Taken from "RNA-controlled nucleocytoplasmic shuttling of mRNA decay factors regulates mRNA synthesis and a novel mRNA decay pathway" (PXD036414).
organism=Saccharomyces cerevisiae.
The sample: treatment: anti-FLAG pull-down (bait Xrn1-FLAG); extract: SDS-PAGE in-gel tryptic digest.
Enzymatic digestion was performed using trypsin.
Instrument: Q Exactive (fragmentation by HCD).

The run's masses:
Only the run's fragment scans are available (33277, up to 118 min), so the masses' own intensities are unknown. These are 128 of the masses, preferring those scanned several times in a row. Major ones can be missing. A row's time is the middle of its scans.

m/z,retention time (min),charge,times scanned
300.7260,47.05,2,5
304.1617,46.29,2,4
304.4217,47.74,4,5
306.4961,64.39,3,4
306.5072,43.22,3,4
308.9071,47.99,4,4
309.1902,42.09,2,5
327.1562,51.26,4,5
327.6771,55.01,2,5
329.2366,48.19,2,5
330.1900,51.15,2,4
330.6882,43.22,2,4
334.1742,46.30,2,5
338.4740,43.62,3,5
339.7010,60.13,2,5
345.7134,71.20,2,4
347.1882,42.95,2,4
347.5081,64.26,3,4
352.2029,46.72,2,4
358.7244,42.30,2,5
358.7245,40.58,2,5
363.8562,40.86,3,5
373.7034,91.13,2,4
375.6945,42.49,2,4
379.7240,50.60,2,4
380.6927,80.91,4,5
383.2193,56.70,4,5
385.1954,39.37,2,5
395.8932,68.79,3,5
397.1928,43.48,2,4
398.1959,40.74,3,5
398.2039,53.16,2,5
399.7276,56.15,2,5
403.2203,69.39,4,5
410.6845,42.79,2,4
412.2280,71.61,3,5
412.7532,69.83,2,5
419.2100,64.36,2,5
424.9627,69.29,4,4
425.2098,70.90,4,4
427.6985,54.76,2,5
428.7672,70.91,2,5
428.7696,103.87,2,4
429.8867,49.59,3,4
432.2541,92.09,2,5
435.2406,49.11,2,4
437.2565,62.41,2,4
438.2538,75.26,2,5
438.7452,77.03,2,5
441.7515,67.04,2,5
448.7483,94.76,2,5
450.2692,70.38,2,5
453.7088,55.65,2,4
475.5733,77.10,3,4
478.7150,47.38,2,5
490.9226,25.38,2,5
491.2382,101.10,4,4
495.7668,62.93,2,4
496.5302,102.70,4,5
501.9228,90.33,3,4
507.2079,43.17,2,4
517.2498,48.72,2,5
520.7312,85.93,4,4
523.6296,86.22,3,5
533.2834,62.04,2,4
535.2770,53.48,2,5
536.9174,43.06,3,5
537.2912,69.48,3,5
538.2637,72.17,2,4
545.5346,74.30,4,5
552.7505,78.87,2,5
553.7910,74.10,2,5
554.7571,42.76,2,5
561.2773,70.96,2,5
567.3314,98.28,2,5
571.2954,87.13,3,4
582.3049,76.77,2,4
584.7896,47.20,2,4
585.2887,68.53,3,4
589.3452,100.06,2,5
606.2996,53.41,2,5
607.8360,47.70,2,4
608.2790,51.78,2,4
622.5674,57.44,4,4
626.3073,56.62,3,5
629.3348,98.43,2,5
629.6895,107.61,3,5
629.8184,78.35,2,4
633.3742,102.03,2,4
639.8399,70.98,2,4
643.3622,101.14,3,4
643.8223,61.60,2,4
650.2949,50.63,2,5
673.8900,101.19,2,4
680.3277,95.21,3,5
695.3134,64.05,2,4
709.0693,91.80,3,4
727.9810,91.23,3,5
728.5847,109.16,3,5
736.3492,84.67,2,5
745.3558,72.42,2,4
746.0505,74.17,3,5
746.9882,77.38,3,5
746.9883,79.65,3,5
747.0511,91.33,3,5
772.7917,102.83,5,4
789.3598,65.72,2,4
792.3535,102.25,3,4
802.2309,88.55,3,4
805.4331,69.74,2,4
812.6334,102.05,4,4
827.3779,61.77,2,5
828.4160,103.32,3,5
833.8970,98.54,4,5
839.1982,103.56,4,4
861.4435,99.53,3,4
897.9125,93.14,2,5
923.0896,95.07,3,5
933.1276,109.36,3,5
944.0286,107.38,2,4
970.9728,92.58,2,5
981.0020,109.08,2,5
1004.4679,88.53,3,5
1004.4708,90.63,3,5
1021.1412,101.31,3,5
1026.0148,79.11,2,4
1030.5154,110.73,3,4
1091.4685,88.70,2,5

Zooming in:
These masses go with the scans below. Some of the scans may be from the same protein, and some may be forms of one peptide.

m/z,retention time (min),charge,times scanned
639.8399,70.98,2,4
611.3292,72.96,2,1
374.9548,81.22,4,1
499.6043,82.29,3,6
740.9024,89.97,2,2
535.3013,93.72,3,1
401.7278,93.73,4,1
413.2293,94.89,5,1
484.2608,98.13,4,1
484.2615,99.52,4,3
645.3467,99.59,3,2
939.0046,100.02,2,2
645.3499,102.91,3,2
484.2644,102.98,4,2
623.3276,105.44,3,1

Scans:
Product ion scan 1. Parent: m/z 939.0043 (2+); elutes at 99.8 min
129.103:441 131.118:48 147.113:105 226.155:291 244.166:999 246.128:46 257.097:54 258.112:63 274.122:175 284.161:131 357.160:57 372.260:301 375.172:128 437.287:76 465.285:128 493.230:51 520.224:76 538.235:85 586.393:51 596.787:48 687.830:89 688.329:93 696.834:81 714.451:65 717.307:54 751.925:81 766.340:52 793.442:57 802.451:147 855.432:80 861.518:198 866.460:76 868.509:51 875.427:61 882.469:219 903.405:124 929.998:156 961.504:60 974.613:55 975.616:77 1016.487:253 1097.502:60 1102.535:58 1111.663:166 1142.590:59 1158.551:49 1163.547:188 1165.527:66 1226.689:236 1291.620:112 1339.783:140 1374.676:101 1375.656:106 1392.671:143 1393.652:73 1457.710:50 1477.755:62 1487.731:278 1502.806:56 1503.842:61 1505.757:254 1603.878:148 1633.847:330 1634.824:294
Fragment ions: y_1 147.113, y_2 244.166, y_3 372.260, y_5 586.393, y_6 714.451, y_7 861.518, y_8 974.613, y_9 1111.663, y_10 1226.689, y_11 1339.783, y_12(2+) 751.925, y_13 1603.878, y_13(2+) 802.451, y_14(2+) 882.469, b_2 274.122, b_3 375.172, b_4 538.235, b_6 766.340, b_7 903.405, b_8 1016.487, b_9 1163.547, b_10 1291.620, b_11 1392.671, b_11(2+) 696.834, b_12 1505.757, b_13 1633.847, y_1-H2O 129.103, y_2-H2O 226.155, y_13-H2O(2+) 793.442, b_3-H2O 357.160, b_4-H2O 520.224, b_11-H2O 1374.676, b_11-NH3 1375.656, b_11-H2O(2+) 687.830, b_11-NH3(2+) 688.329, b_12-H2O 1487.731, a_2 246.128, a_12 1477.755, p-H2O(2+) 929.998, internal TYID 493.230
Best match: IC(cam)TYIDHLFQTIKPK (high)
Source protein: 5'-3' exoribonuclease 1 (XRN1, P22147)

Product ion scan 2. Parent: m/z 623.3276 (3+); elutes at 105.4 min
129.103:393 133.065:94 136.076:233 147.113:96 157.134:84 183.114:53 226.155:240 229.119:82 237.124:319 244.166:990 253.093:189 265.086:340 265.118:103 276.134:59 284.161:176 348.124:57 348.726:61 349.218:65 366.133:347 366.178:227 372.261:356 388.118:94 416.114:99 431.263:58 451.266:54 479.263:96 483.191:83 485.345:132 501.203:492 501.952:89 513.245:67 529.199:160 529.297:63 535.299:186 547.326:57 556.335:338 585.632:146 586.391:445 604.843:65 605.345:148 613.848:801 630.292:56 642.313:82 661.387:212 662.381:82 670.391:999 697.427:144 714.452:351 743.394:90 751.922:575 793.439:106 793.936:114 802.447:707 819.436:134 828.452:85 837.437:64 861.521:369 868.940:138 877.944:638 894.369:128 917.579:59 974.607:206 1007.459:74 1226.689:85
Relative to scan 1, the neutral mass is about 9.03 Da lighter. Recurring here: scan 1's y_3, y_5, y_6, y_7, y_8, y_10, y_12(2+) and y_13(2+). Shifted by that mass: scan 1's b_2 to 265.086, b_3 to 366.133, b_4 to 529.199, b_7 to 894.369, b_8 to 1007.459.
Fragment ions: y_1 147.113, y_2 244.166, y_3 372.261, y_4 485.345, y_5 586.391, y_6 714.452, y_7 861.521, y_7(2+) 431.263, y_8 974.607, y_9(2+) 556.335, y_10 1226.689, y_10(2+) 613.848, y_11(2+) 670.391, y_12(2+) 751.922, y_13(2+) 802.447, y_13(3+) 535.299, y_14(2+) 877.944, y_14(3+) 585.632, b_2 265.086, b_3 366.133, b_4 529.199, b_7 894.369, b_8 1007.459, y_1-H2O 129.103, y_2-H2O 226.155, y_6-NH3 697.427, y_6-H2O(2+) 348.726, y_6-NH3(2+) 349.218, y_9-H2O(2+) 547.326, y_10-H2O(2+) 604.843, y_11-H2O(2+) 661.387, y_13-H2O(2+) 793.439, y_13-NH3(2+) 793.936, y_14-H2O(2+) 868.940, b_3-H2O 348.124, a_4 501.203, internal ID 229.119, internal TY-CO 237.124, internal DH 253.093, internal TY 265.118, internal FQ 276.134, internal IDH 366.178, internal C(triox)TY 416.114, internal IDHL 479.263, internal DHLF 513.245, immonium Y 136.076
Best match: IC(triox)TYIDHLFQTIKPK (fairly high)
Source protein: 5'-3' exoribonuclease 1 (XRN1, P22147)

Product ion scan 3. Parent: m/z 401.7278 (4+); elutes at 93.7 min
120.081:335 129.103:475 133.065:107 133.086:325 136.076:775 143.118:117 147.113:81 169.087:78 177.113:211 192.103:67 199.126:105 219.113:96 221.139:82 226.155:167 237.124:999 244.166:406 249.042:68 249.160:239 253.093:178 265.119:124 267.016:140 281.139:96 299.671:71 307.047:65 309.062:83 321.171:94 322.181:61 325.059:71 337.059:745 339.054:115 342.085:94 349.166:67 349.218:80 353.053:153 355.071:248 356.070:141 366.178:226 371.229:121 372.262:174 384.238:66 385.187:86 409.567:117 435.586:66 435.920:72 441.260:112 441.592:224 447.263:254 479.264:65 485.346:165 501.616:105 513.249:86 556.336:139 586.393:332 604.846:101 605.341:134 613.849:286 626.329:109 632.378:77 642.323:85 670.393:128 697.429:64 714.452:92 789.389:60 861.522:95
Compared with scan 1, the neutral mass is about 273.11 Da lighter. Shared peaks include scan 1's y_1, y_2, y_3, y_5, y_6 and y_7. Moved by the same mass: that scan's b_4 to 265.119 (b_2 here).
Fragment ions: y_1 147.113, y_2 244.166, y_3 372.262, y_4 485.346, y_5 586.393, y_6 714.452, y_7 861.522, y_9(2+) 556.336, y_9(3+) 371.229, y_10(2+) 613.849, y_10(3+) 409.567, y_11(2+) 670.393, y_11(3+) 447.263, y_12(3+) 501.616, b_2 265.119, y_1-H2O 129.103, y_2-H2O 226.155, y_6-NH3 697.429, y_6-NH3(2+) 349.218, y_10-H2O(2+) 604.846, y_10-NH3(2+) 605.341, a_2 237.124, internal DH 253.093, internal IDH 366.178, internal IDHL 479.264, internal DHLF 513.249, immonium F 120.081, immonium Y 136.076
Best match: TYIDHLFQTIKPK (high)
Source protein: 5'-3' exoribonuclease 1 (XRN1, P22147)

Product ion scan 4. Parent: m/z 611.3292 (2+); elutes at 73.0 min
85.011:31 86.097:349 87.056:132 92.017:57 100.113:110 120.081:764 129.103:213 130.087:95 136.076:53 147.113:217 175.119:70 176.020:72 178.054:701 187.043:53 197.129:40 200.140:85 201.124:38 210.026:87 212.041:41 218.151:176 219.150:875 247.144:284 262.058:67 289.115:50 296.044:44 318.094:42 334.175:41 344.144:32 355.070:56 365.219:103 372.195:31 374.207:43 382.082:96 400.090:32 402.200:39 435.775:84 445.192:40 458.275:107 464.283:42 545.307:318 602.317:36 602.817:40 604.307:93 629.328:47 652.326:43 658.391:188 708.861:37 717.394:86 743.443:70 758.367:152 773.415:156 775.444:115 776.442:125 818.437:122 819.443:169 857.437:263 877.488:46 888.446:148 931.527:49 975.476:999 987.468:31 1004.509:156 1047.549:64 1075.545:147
Fragment ions: y_1 147.113, y_2 218.151, y_3 365.219, y_4 464.283, b_5 629.328, b_6 758.367, b_7 857.437, b_8 1004.509, b_9 1075.545, y_1-H2O 129.103, y_1-NH3 130.087, y_2-H2O 200.140, y_2-NH3 201.124, y_9-H2O 1047.549, p-H2O(2+) 602.317, p-NH3(2+) 602.817, immonium L/I 86.097, immonium F 120.081
Best match: RLTEEEVFAK (high)
Source protein: 5'-3' exoribonuclease 1 (XRN1, P22147)

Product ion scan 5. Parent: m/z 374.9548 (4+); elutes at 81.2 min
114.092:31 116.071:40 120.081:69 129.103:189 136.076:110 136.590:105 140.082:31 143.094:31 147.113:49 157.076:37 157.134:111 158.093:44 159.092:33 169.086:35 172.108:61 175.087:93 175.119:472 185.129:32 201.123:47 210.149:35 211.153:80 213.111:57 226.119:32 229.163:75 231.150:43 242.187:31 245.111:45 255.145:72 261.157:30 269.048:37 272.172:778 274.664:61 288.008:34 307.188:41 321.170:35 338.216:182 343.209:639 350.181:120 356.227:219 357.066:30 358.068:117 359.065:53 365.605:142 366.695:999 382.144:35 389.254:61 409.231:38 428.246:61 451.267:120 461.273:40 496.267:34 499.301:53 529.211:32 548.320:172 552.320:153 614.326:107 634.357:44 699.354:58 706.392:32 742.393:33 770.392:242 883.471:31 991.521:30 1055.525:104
Fragment ions: y_1 175.119, y_2 272.172, y_2(2+) 136.590, y_3 343.209, y_3(2+) 172.108, y_5 499.301, y_6 614.326, b_2 242.187, b_3 389.254, b_4 552.320, b_5 699.354, b_5(2+) 350.181, b_6 770.392, b_7 883.471, b_9 1055.525, y_1-NH3 158.093, y_2-NH3 255.145, b_6-CH4SO 706.392, b_9-CH4SO 991.521, a_6 742.393, internal AI-CO 157.134, internal AI 185.129, internal YM(ox)A 382.144, internal FYM(ox)A 529.211, immonium F 120.081, immonium Y 136.076
Best match: KIFYM(ox)AIDGVAPR (high)
Source protein: 5'-3' exoribonuclease 1 (XRN1, P22147)

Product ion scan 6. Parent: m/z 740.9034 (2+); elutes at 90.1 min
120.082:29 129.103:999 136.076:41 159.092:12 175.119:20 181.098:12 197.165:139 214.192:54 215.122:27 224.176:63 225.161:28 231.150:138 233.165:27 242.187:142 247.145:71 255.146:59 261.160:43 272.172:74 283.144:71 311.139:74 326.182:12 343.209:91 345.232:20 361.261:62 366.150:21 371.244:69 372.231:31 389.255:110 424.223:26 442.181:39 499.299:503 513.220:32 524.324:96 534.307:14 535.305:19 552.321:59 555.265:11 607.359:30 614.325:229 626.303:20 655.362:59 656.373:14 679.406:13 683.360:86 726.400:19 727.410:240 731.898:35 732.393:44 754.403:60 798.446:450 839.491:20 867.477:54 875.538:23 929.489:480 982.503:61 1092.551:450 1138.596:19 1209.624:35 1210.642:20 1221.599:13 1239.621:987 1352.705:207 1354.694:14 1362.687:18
Against scan 5, this peptide measures about 16.00 Da lighter. Recurring here: scan 5's b_2, b_3, b_4, y_1, y_2, y_3, y_5 and y_6. Shifted by that mass: that scan's b_5 to 683.360, b_6 to 754.403, b_7 to 867.477.
Fragment ions: y_1 175.119, y_2 272.172, y_3 343.209, y_5 499.299, y_6 614.325, y_7 727.410, y_8 798.446, y_9 929.489, y_10 1092.551, y_11 1239.621, y_12 1352.705, b_2 242.187, b_3 389.255, b_4 552.321, b_5 683.360, b_6 754.403, b_7 867.477, b_8 982.503, b_10 1138.596, b_11 1209.624, y_2-NH3 255.146, y_3-NH3 326.182, y_11-H2O 1221.599, b_2-H2O 224.176, b_2-NH3 225.161, b_3-H2O 371.244, b_3-NH3 372.231, b_4-H2O 534.307, a_2 214.192, a_3 361.261, a_4 524.324, a_5 655.362, a_6 726.400, a_7 839.491, p-H2O(2+) 731.898, p-NH3(2+) 732.393, internal IF-CO 233.165, internal IF 261.160, internal FY-CO 283.144, internal FY 311.139, internal YMA 366.150, internal IFY 424.223, internal FYM 442.181, internal FYMA 513.220, internal IFYM 555.265, immonium F 120.082, immonium Y 136.076
Best match: KIFYMAIDGVAPR (high)
Source protein: 5'-3' exoribonuclease 1 (XRN1, P22147)

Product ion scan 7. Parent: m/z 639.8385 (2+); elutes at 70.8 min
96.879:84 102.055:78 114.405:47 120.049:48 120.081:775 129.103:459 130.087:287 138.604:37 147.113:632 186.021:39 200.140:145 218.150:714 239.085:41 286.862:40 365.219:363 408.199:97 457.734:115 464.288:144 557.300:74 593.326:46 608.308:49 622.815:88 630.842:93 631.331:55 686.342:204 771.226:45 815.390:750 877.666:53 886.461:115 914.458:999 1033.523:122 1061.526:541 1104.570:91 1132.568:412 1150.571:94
Fragment ions: y_1 147.113, y_2 218.150, y_3 365.219, y_4 464.288, y_5 593.326, b_4 557.300, b_5 686.342, b_6 815.390, b_6(2+) 408.199, b_7 914.458, b_7(2+) 457.734, b_8 1061.526, b_9 1132.568, y_1-H2O 129.103, y_1-NH3 130.087, y_2-H2O 200.140, a_7 886.461, a_9 1104.570, p-NH3(2+) 631.331, immonium E 102.055, immonium F 120.081
Best match: (cam)-RLTEEEVFAK (very low) or RLTE(cam)EEVFAK (very low) or RLTEE(cam)EVFAK (very low)
Source protein: 5'-3' exoribonuclease 1 (XRN1, P22147), if the peptide is right

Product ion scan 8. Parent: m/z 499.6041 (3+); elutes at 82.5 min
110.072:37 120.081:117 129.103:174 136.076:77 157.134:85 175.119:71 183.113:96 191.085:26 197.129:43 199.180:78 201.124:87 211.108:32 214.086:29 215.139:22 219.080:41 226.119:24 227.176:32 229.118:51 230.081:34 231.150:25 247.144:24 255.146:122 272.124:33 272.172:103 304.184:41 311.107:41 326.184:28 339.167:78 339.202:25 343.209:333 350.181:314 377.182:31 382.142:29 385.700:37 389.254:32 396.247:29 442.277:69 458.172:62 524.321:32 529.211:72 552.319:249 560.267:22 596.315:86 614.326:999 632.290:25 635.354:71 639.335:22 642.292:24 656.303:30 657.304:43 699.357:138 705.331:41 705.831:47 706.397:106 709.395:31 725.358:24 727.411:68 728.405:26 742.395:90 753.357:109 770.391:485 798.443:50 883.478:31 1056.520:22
Same neutral mass as scan 5, in a different charge state. The peaks in common include scan 5's b_5, b_5(2+), b_6, b_7, y_1, y_2, y_3 and y_6.
Fragment ions: y_1 175.119, y_2 272.172, y_3 343.209, y_4 442.277, y_6 614.326, y_7 727.411, y_8 798.443, b_3 389.254, b_4 552.319, b_5 699.357, b_5(2+) 350.181, b_6 770.391, b_6(2+) 385.700, b_7 883.478, y_2-NH3 255.146, y_3-NH3 326.184, y_6-H2O 596.315, y_7-H2O 709.395, b_5-CH4SO 635.354, b_6-CH4SO 706.397, b_6-NH3(2+) 377.182, a_4 524.321, a_6 742.395, internal M(ox)A-CO 191.085, internal ID-CO 201.124, internal M(ox)A 219.080, internal ID 229.118, internal DGV 272.124, internal YM(ox) 311.107, internal YM(ox)A 382.142, internal FYM(ox) 458.172, internal FYM(ox)A 529.211, immonium F 120.081, immonium Y 136.076
Best match: KIFYM(ox)AIDGVAPR (high)
Source protein: 5'-3' exoribonuclease 1 (XRN1, P22147)

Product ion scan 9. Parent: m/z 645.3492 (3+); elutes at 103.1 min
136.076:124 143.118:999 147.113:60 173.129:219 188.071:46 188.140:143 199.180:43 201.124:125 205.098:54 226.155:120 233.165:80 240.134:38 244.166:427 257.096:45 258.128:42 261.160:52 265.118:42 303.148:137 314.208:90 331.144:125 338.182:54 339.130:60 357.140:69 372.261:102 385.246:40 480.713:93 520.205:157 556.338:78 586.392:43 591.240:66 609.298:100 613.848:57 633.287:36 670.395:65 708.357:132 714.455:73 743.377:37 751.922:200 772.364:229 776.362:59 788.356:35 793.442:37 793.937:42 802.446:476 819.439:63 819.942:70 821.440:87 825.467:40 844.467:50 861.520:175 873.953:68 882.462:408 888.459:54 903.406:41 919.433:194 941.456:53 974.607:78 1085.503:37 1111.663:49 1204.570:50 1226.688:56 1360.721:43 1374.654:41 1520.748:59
Compared with scan 1, this peptide measures about 57.03 Da heavier. The peaks in common include that scan's y_6, y_7, y_8, y_9, y_10, y_12(2+), y_13(2+) and y_14(2+).
Fragment ions: y_1 147.113, y_2 244.166, y_3 372.261, y_5 586.392, y_6 714.455, y_7 861.520, y_8 974.607, y_9 1111.663, y_9(2+) 556.338, y_10 1226.688, y_10(2+) 613.848, y_11(2+) 670.395, y_12(2+) 751.922, y_13(2+) 802.446, y_14(2+) 882.462, b_2 331.144, b_7(2+) 480.713, y_2-H2O 226.155, y_13-H2O(2+) 793.442, y_13-NH3(2+) 793.937, y_14-NH3(2+) 873.953, a_1 143.118, a_2 303.148, internal LF-CO 233.165, internal LF 261.160, internal TY 265.118, immonium Y 136.076
Best match: (cam)-IC(cam)TYIDHLFQTIKPK (medium)
Source protein: 5'-3' exoribonuclease 1 (XRN1, P22147), if the peptide is right

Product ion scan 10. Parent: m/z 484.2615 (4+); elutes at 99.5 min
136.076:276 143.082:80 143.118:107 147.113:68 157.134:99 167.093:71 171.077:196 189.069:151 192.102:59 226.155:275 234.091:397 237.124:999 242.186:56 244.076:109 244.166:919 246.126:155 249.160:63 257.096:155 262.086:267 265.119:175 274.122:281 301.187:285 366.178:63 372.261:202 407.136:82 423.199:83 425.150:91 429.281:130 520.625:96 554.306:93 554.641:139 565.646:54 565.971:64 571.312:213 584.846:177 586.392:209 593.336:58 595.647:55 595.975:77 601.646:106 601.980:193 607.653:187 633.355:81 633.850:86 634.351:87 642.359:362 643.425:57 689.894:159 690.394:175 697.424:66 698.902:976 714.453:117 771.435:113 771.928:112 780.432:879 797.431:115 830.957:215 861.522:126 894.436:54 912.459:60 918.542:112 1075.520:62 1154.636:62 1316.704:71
Against scan 1, the neutral mass is about 57.02 Da heavier. Shared peaks include that scan's b_2, y_1, y_2, y_3, y_5, y_6 and y_7. Moved by the same mass, divided by the ion's charge: that scan's y_12(2+) to 780.432, y_13(2+) to 830.957.
Fragment ions: y_1 147.113, y_2 244.166, y_3 372.261, y_5 586.392, y_6 714.453, y_7 861.522, y_9(2+) 584.846, y_10(2+) 642.359, y_11(2+) 698.902, y_12(2+) 780.432, y_12(3+) 520.625, y_13(2+) 830.957, y_13(3+) 554.306, y_14(3+) 607.653, b_2 274.122, y_2-H2O 226.155, y_6-NH3 697.424, y_10-H2O(2+) 633.355, y_10-NH3(2+) 633.850, y_11-H2O(2+) 689.894, y_11-NH3(2+) 690.394, y_12-H2O(2+) 771.435, y_12-NH3(2+) 771.928, a_2 246.126, internal C(cam)T-CO 234.091, internal TY-CO 237.124, internal IK 242.186, internal C(cam)T-H2O 244.076, internal C(cam)T 262.086, internal TY 265.119, internal C(cam)TY-H2O 407.136, internal IDH(cam) 423.199, internal C(cam)TY 425.150, immonium Y 136.076, y_13(3+) 13C 554.641, y_10-NH3(2+) 13C 634.351
Best match: IC(cam)TYIDH(cam)LFQTIKPK (medium)
Source protein: 5'-3' exoribonuclease 1 (XRN1, P22147), if the peptide is right

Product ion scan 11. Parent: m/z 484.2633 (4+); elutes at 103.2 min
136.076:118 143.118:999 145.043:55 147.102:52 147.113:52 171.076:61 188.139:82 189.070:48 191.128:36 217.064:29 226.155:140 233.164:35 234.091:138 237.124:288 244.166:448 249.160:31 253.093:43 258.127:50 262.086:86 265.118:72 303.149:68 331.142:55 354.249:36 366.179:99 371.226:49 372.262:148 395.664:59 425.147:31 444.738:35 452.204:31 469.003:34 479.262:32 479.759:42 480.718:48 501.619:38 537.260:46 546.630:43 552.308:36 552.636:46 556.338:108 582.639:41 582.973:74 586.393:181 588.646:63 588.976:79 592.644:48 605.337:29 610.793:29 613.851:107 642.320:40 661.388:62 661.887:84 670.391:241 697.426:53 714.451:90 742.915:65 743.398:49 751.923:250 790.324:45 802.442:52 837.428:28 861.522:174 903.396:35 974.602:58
Compared with scan 1, the neutral mass is about 57.03 Da heavier. Shared peaks include scan 1's y_2, y_3, y_5, y_6, y_7, y_8, y_12(2+) and y_13(2+).
Fragment ions: y_1 147.113, y_2 244.166, y_3 372.262, y_5 586.393, y_6 714.451, y_7 861.522, y_8 974.602, y_9(2+) 556.338, y_9(3+) 371.226, y_10(2+) 613.851, y_11(2+) 670.391, y_12(2+) 751.923, y_12(3+) 501.619, y_13(2+) 802.442, y_14(3+) 588.646, b_2 331.142, b_7(2+) 480.718, b_8(2+) 537.260, b_9(2+) 610.793, y_2-H2O 226.155, y_3-H2O 354.249, y_6-NH3 697.426, y_10-NH3(2+) 605.337, y_11-H2O(2+) 661.388, y_12-H2O(2+) 742.915, b_13-NH3(2+) 837.428, a_1 143.118, a_2 303.149, p-H2O(4+) 479.759, internal C(cam)T-CO 234.091, internal TY-CO 237.124, internal DH 253.093, internal C(cam)T 262.086, internal TY 265.118, internal IDH 366.179, internal C(cam)TY 425.147, internal IDHL 479.262, immonium Y 136.076, y_14(3+) 13C 588.976, y_11-H2O(2+) 13C 661.887
Best match: (cam)-IC(cam)TYIDHLFQTIKPK (medium)
Source protein: 5'-3' exoribonuclease 1 (XRN1, P22147), if the peptide is right

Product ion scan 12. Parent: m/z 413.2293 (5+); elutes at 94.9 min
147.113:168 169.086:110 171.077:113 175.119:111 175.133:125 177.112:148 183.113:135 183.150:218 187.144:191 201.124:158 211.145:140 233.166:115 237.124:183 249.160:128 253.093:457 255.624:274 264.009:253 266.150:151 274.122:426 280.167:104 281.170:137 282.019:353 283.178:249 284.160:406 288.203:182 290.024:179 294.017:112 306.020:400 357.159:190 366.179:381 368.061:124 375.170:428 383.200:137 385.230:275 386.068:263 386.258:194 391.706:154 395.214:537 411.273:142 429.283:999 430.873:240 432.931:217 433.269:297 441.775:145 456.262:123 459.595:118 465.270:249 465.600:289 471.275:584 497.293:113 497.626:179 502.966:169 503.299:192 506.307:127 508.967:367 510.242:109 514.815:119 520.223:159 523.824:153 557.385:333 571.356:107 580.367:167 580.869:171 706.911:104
Against scan 1, this peptide measures about 185.12 Da heavier. Shared peaks include that scan's b_2, b_3 and y_1. Shifted by that mass: scan 1's y_2 to 429.283 (y_3 here), y_3 to 557.385 (y_4 here).
Fragment ions: y_1 147.113, y_3 429.283, y_4 557.385, y_6(2+) 386.258, y_8(2+) 523.824, y_9(2+) 580.367, y_10(3+) 432.931, y_11(3+) 471.275, y_12(3+) 508.967, b_2 274.122, b_3 375.170, y_3-H2O 411.273, y_7-NH3(2+) 441.775, y_8-H2O(2+) 514.815, y_9-H2O(2+) 571.356, b_3-H2O 357.159, b_4-H2O 520.223, internal IDH 366.179, y_10(3+) 13C 433.269, y_9(2+) 13C 580.869
Best match: IC(cam)TYIDHLFQTIKPK(cam)K (medium)
Source protein: 5'-3' exoribonuclease 1 (XRN1, P22147), if the peptide is right

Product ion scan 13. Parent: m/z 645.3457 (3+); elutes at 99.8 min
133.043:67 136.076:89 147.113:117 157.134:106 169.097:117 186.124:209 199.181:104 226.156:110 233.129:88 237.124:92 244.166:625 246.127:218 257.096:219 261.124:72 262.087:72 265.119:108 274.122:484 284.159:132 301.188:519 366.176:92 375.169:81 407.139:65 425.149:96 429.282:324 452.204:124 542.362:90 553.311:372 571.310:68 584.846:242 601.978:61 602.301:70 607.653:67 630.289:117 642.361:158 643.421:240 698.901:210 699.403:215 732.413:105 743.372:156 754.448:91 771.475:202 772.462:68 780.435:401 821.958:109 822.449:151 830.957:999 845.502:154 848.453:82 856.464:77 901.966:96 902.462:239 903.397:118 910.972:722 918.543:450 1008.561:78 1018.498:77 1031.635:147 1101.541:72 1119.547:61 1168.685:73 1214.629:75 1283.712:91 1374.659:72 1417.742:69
Compared with scan 1, the neutral mass is about 57.02 Da heavier. Recurring here: scan 1's b_2, b_3, b_7, y_1 and y_2. Moved by the same mass: scan 1's y_3 to 429.282, y_5 to 643.421, y_6 to 771.475, y_7 to 918.543, y_8 to 1031.635.
Fragment ions: y_1 147.113, y_2 244.166, y_3 429.282, y_4 542.362, y_5 643.421, y_6 771.475, y_7 918.543, y_8 1031.635, y_9 1168.685, y_9(2+) 584.846, y_10 1283.712, y_10(2+) 642.361, y_11(2+) 698.901, y_12(2+) 780.435, y_13(2+) 830.957, y_14(2+) 910.972, y_14(3+) 607.653, b_2 274.122, b_3 375.169, b_7 903.397, b_7(2+) 452.204, y_2-H2O 226.156, y_6-NH3 754.448, y_13-H2O(2+) 821.958, y_13-NH3(2+) 822.449, y_14-H2O(2+) 901.966, y_14-NH3(2+) 902.462, b_11-H2O 1374.659, a_2 246.127, internal TY-CO 237.124, internal C(cam)T 262.087, internal TY 265.119, internal IDH 366.176, internal C(cam)TY-H2O 407.139, internal C(cam)TY 425.149, immonium C(cam) 133.043, immonium Y 136.076, y_11(2+) 13C 699.403
Best match: IC(cam)TYIDHLFQTIK(cam)PK (medium) or IC(cam)TYIDHLFQTIKPK(cam) (very low)
Source protein: 5'-3' exoribonuclease 1 (XRN1, P22147), if the peptide is right

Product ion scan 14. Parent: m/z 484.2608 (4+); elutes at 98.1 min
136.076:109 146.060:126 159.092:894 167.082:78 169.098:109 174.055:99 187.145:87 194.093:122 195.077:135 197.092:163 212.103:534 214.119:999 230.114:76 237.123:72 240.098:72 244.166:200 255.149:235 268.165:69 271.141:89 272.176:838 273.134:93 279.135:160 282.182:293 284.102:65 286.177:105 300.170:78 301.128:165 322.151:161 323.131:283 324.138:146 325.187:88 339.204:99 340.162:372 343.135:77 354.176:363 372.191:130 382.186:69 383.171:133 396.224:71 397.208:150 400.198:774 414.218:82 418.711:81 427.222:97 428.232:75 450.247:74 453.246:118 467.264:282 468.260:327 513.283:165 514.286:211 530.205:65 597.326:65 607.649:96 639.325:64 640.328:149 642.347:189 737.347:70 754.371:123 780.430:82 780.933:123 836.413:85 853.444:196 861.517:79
Fragment ions: y_2 244.166, y_7 861.517, y_12(2+) 780.430, y_14(3+) 607.649, immonium Y 136.076, y_12(2+) 13C 780.933
Best match: IC(cam)TYIDH(cam)LFQTIKPK (very low) or IC(cam)TYID(cam)HLFQTIKPK (very low)
Source protein: 5'-3' exoribonuclease 1 (XRN1, P22147), if the peptide is right

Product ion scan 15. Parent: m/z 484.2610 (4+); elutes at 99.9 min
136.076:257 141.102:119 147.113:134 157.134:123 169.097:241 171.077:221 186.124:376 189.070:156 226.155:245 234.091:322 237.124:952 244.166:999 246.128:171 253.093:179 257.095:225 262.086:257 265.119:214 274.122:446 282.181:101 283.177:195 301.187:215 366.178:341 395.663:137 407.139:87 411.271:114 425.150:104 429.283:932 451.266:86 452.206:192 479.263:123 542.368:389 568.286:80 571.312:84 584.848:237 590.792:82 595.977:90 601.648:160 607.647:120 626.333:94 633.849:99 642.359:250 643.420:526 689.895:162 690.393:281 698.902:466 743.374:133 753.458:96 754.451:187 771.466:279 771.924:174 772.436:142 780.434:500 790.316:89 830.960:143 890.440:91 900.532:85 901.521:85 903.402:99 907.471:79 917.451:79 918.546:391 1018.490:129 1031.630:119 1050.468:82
Compared with scan 1, the neutral mass is about 57.02 Da heavier. The peaks in common include that scan's b_2, b_7, y_1 and y_2. Moved by the same mass: that scan's y_3 to 429.283, y_5 to 643.420, y_6 to 771.466, y_7 to 918.546, y_8 to 1031.630.
Fragment ions: y_1 147.113, y_2 244.166, y_3 429.283, y_4 542.368, y_5 643.420, y_6 771.466, y_7 918.546, y_8 1031.630, y_9(2+) 584.848, y_10(2+) 642.359, y_11(2+) 698.902, y_12(2+) 780.434, y_13(2+) 830.960, y_14(3+) 607.647, b_2 274.122, b_7 903.402, b_7(2+) 452.206, y_2-H2O 226.155, y_3-H2O 411.271, y_6-H2O 753.458, y_6-NH3 754.451, y_7-H2O 900.532, y_7-NH3 901.521, y_7-NH3(2+) 451.266, y_10-NH3(2+) 633.849, y_11-H2O(2+) 689.895, y_11-NH3(2+) 690.393, y_12-NH3(2+) 771.924, a_2 246.128, internal C(cam)T-CO 234.091, internal TY-CO 237.124, internal DH 253.093, internal C(cam)T 262.086, internal TY 265.119, internal K(cam)P 283.177, internal IDH 366.178, internal C(cam)TY-H2O 407.139, internal C(cam)TY 425.150, internal IDHL 479.263, immonium Y 136.076
Best match: IC(cam)TYIDHLFQTIK(cam)PK (medium)
Source protein: 5'-3' exoribonuclease 1 (XRN1, P22147), if the peptide is right

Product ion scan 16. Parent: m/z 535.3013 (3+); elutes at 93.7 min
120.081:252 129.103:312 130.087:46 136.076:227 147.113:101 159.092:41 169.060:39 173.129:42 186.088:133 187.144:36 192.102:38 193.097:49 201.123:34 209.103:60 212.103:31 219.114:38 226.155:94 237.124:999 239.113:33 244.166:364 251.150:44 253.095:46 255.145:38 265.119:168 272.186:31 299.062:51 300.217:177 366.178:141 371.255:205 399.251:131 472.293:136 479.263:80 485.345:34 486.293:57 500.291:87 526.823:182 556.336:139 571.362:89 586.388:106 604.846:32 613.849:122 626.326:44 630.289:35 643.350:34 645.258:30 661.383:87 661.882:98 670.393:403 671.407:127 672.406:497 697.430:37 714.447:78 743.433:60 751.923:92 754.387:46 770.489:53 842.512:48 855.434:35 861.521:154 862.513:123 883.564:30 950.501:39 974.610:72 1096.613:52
The same neutral mass as scan 3, in a different charge state and at about the same time. Shared peaks include that scan's y_2, y_4, y_5, y_6, y_7, y_9(2+), y_10(2+) and y_11(2+).
Fragment ions: y_1 147.113, y_2 244.166, y_4 485.345, y_5 586.388, y_6 714.447, y_7 861.521, y_8 974.610, y_9(2+) 556.336, y_10(2+) 613.849, y_11(2+) 670.393, y_12(2+) 751.923, b_2 265.119, b_5 630.289, y_1-H2O 129.103, y_1-NH3 130.087, y_2-H2O 226.155, y_6-NH3 697.430, y_10-H2O(2+) 604.846, y_11-H2O(2+) 661.383, y_11-NH3(2+) 661.882, a_2 237.124, internal HL 251.150, internal DH 253.095, internal IDH 366.178, internal IDHL 479.263, immonium F 120.081, immonium Y 136.076
Best match: TYIDHLFQTIKPK (high)
Source protein: 5'-3' exoribonuclease 1 (XRN1, P22147)

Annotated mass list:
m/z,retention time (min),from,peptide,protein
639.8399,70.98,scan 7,(cam)-RLTEEEVFAK (only a guess),"XRN1, if the peptide is right"
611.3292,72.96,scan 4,RLTEEEVFAK,XRN1
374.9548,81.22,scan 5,KIFYM(ox)AIDGVAPR,XRN1
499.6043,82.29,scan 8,KIFYM(ox)AIDGVAPR,XRN1
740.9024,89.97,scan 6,KIFYMAIDGVAPR,XRN1
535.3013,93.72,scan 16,TYIDHLFQTIKPK,XRN1
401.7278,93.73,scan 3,TYIDHLFQTIKPK,XRN1
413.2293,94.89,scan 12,IC(cam)TYIDHLFQTIKPK(cam)K (uncertain),"XRN1, if the peptide is right"
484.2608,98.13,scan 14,IC(cam)TYIDH(cam)LFQTIKPK (only a guess),"XRN1, if the peptide is right"
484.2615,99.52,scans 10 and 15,IC(cam)TYIDHLFQTIK(cam)PK (uncertain),"XRN1, if the peptide is right"
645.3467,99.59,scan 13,IC(cam)TYIDHLFQTIK(cam)PK (uncertain),"XRN1, if the peptide is right"
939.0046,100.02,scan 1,IC(cam)TYIDHLFQTIKPK,XRN1
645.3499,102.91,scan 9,(cam)-IC(cam)TYIDHLFQTIKPK (uncertain),"XRN1, if the peptide is right"
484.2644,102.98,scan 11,(cam)-IC(cam)TYIDHLFQTIKPK (uncertain),"XRN1, if the peptide is right"
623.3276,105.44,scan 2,IC(triox)TYIDHLFQTIKPK,XRN1

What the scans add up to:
- Scans 1, 2, 3, 4, 5, 6, 8 and 16: 4 peptides of 5'-3' exoribonuclease 1 (XRN1, P22147). These scans cover residues 54-91 of its 1528 residues. Scans 7, 9, 10, 11, 12, 13, 14 and 15 may belong here too.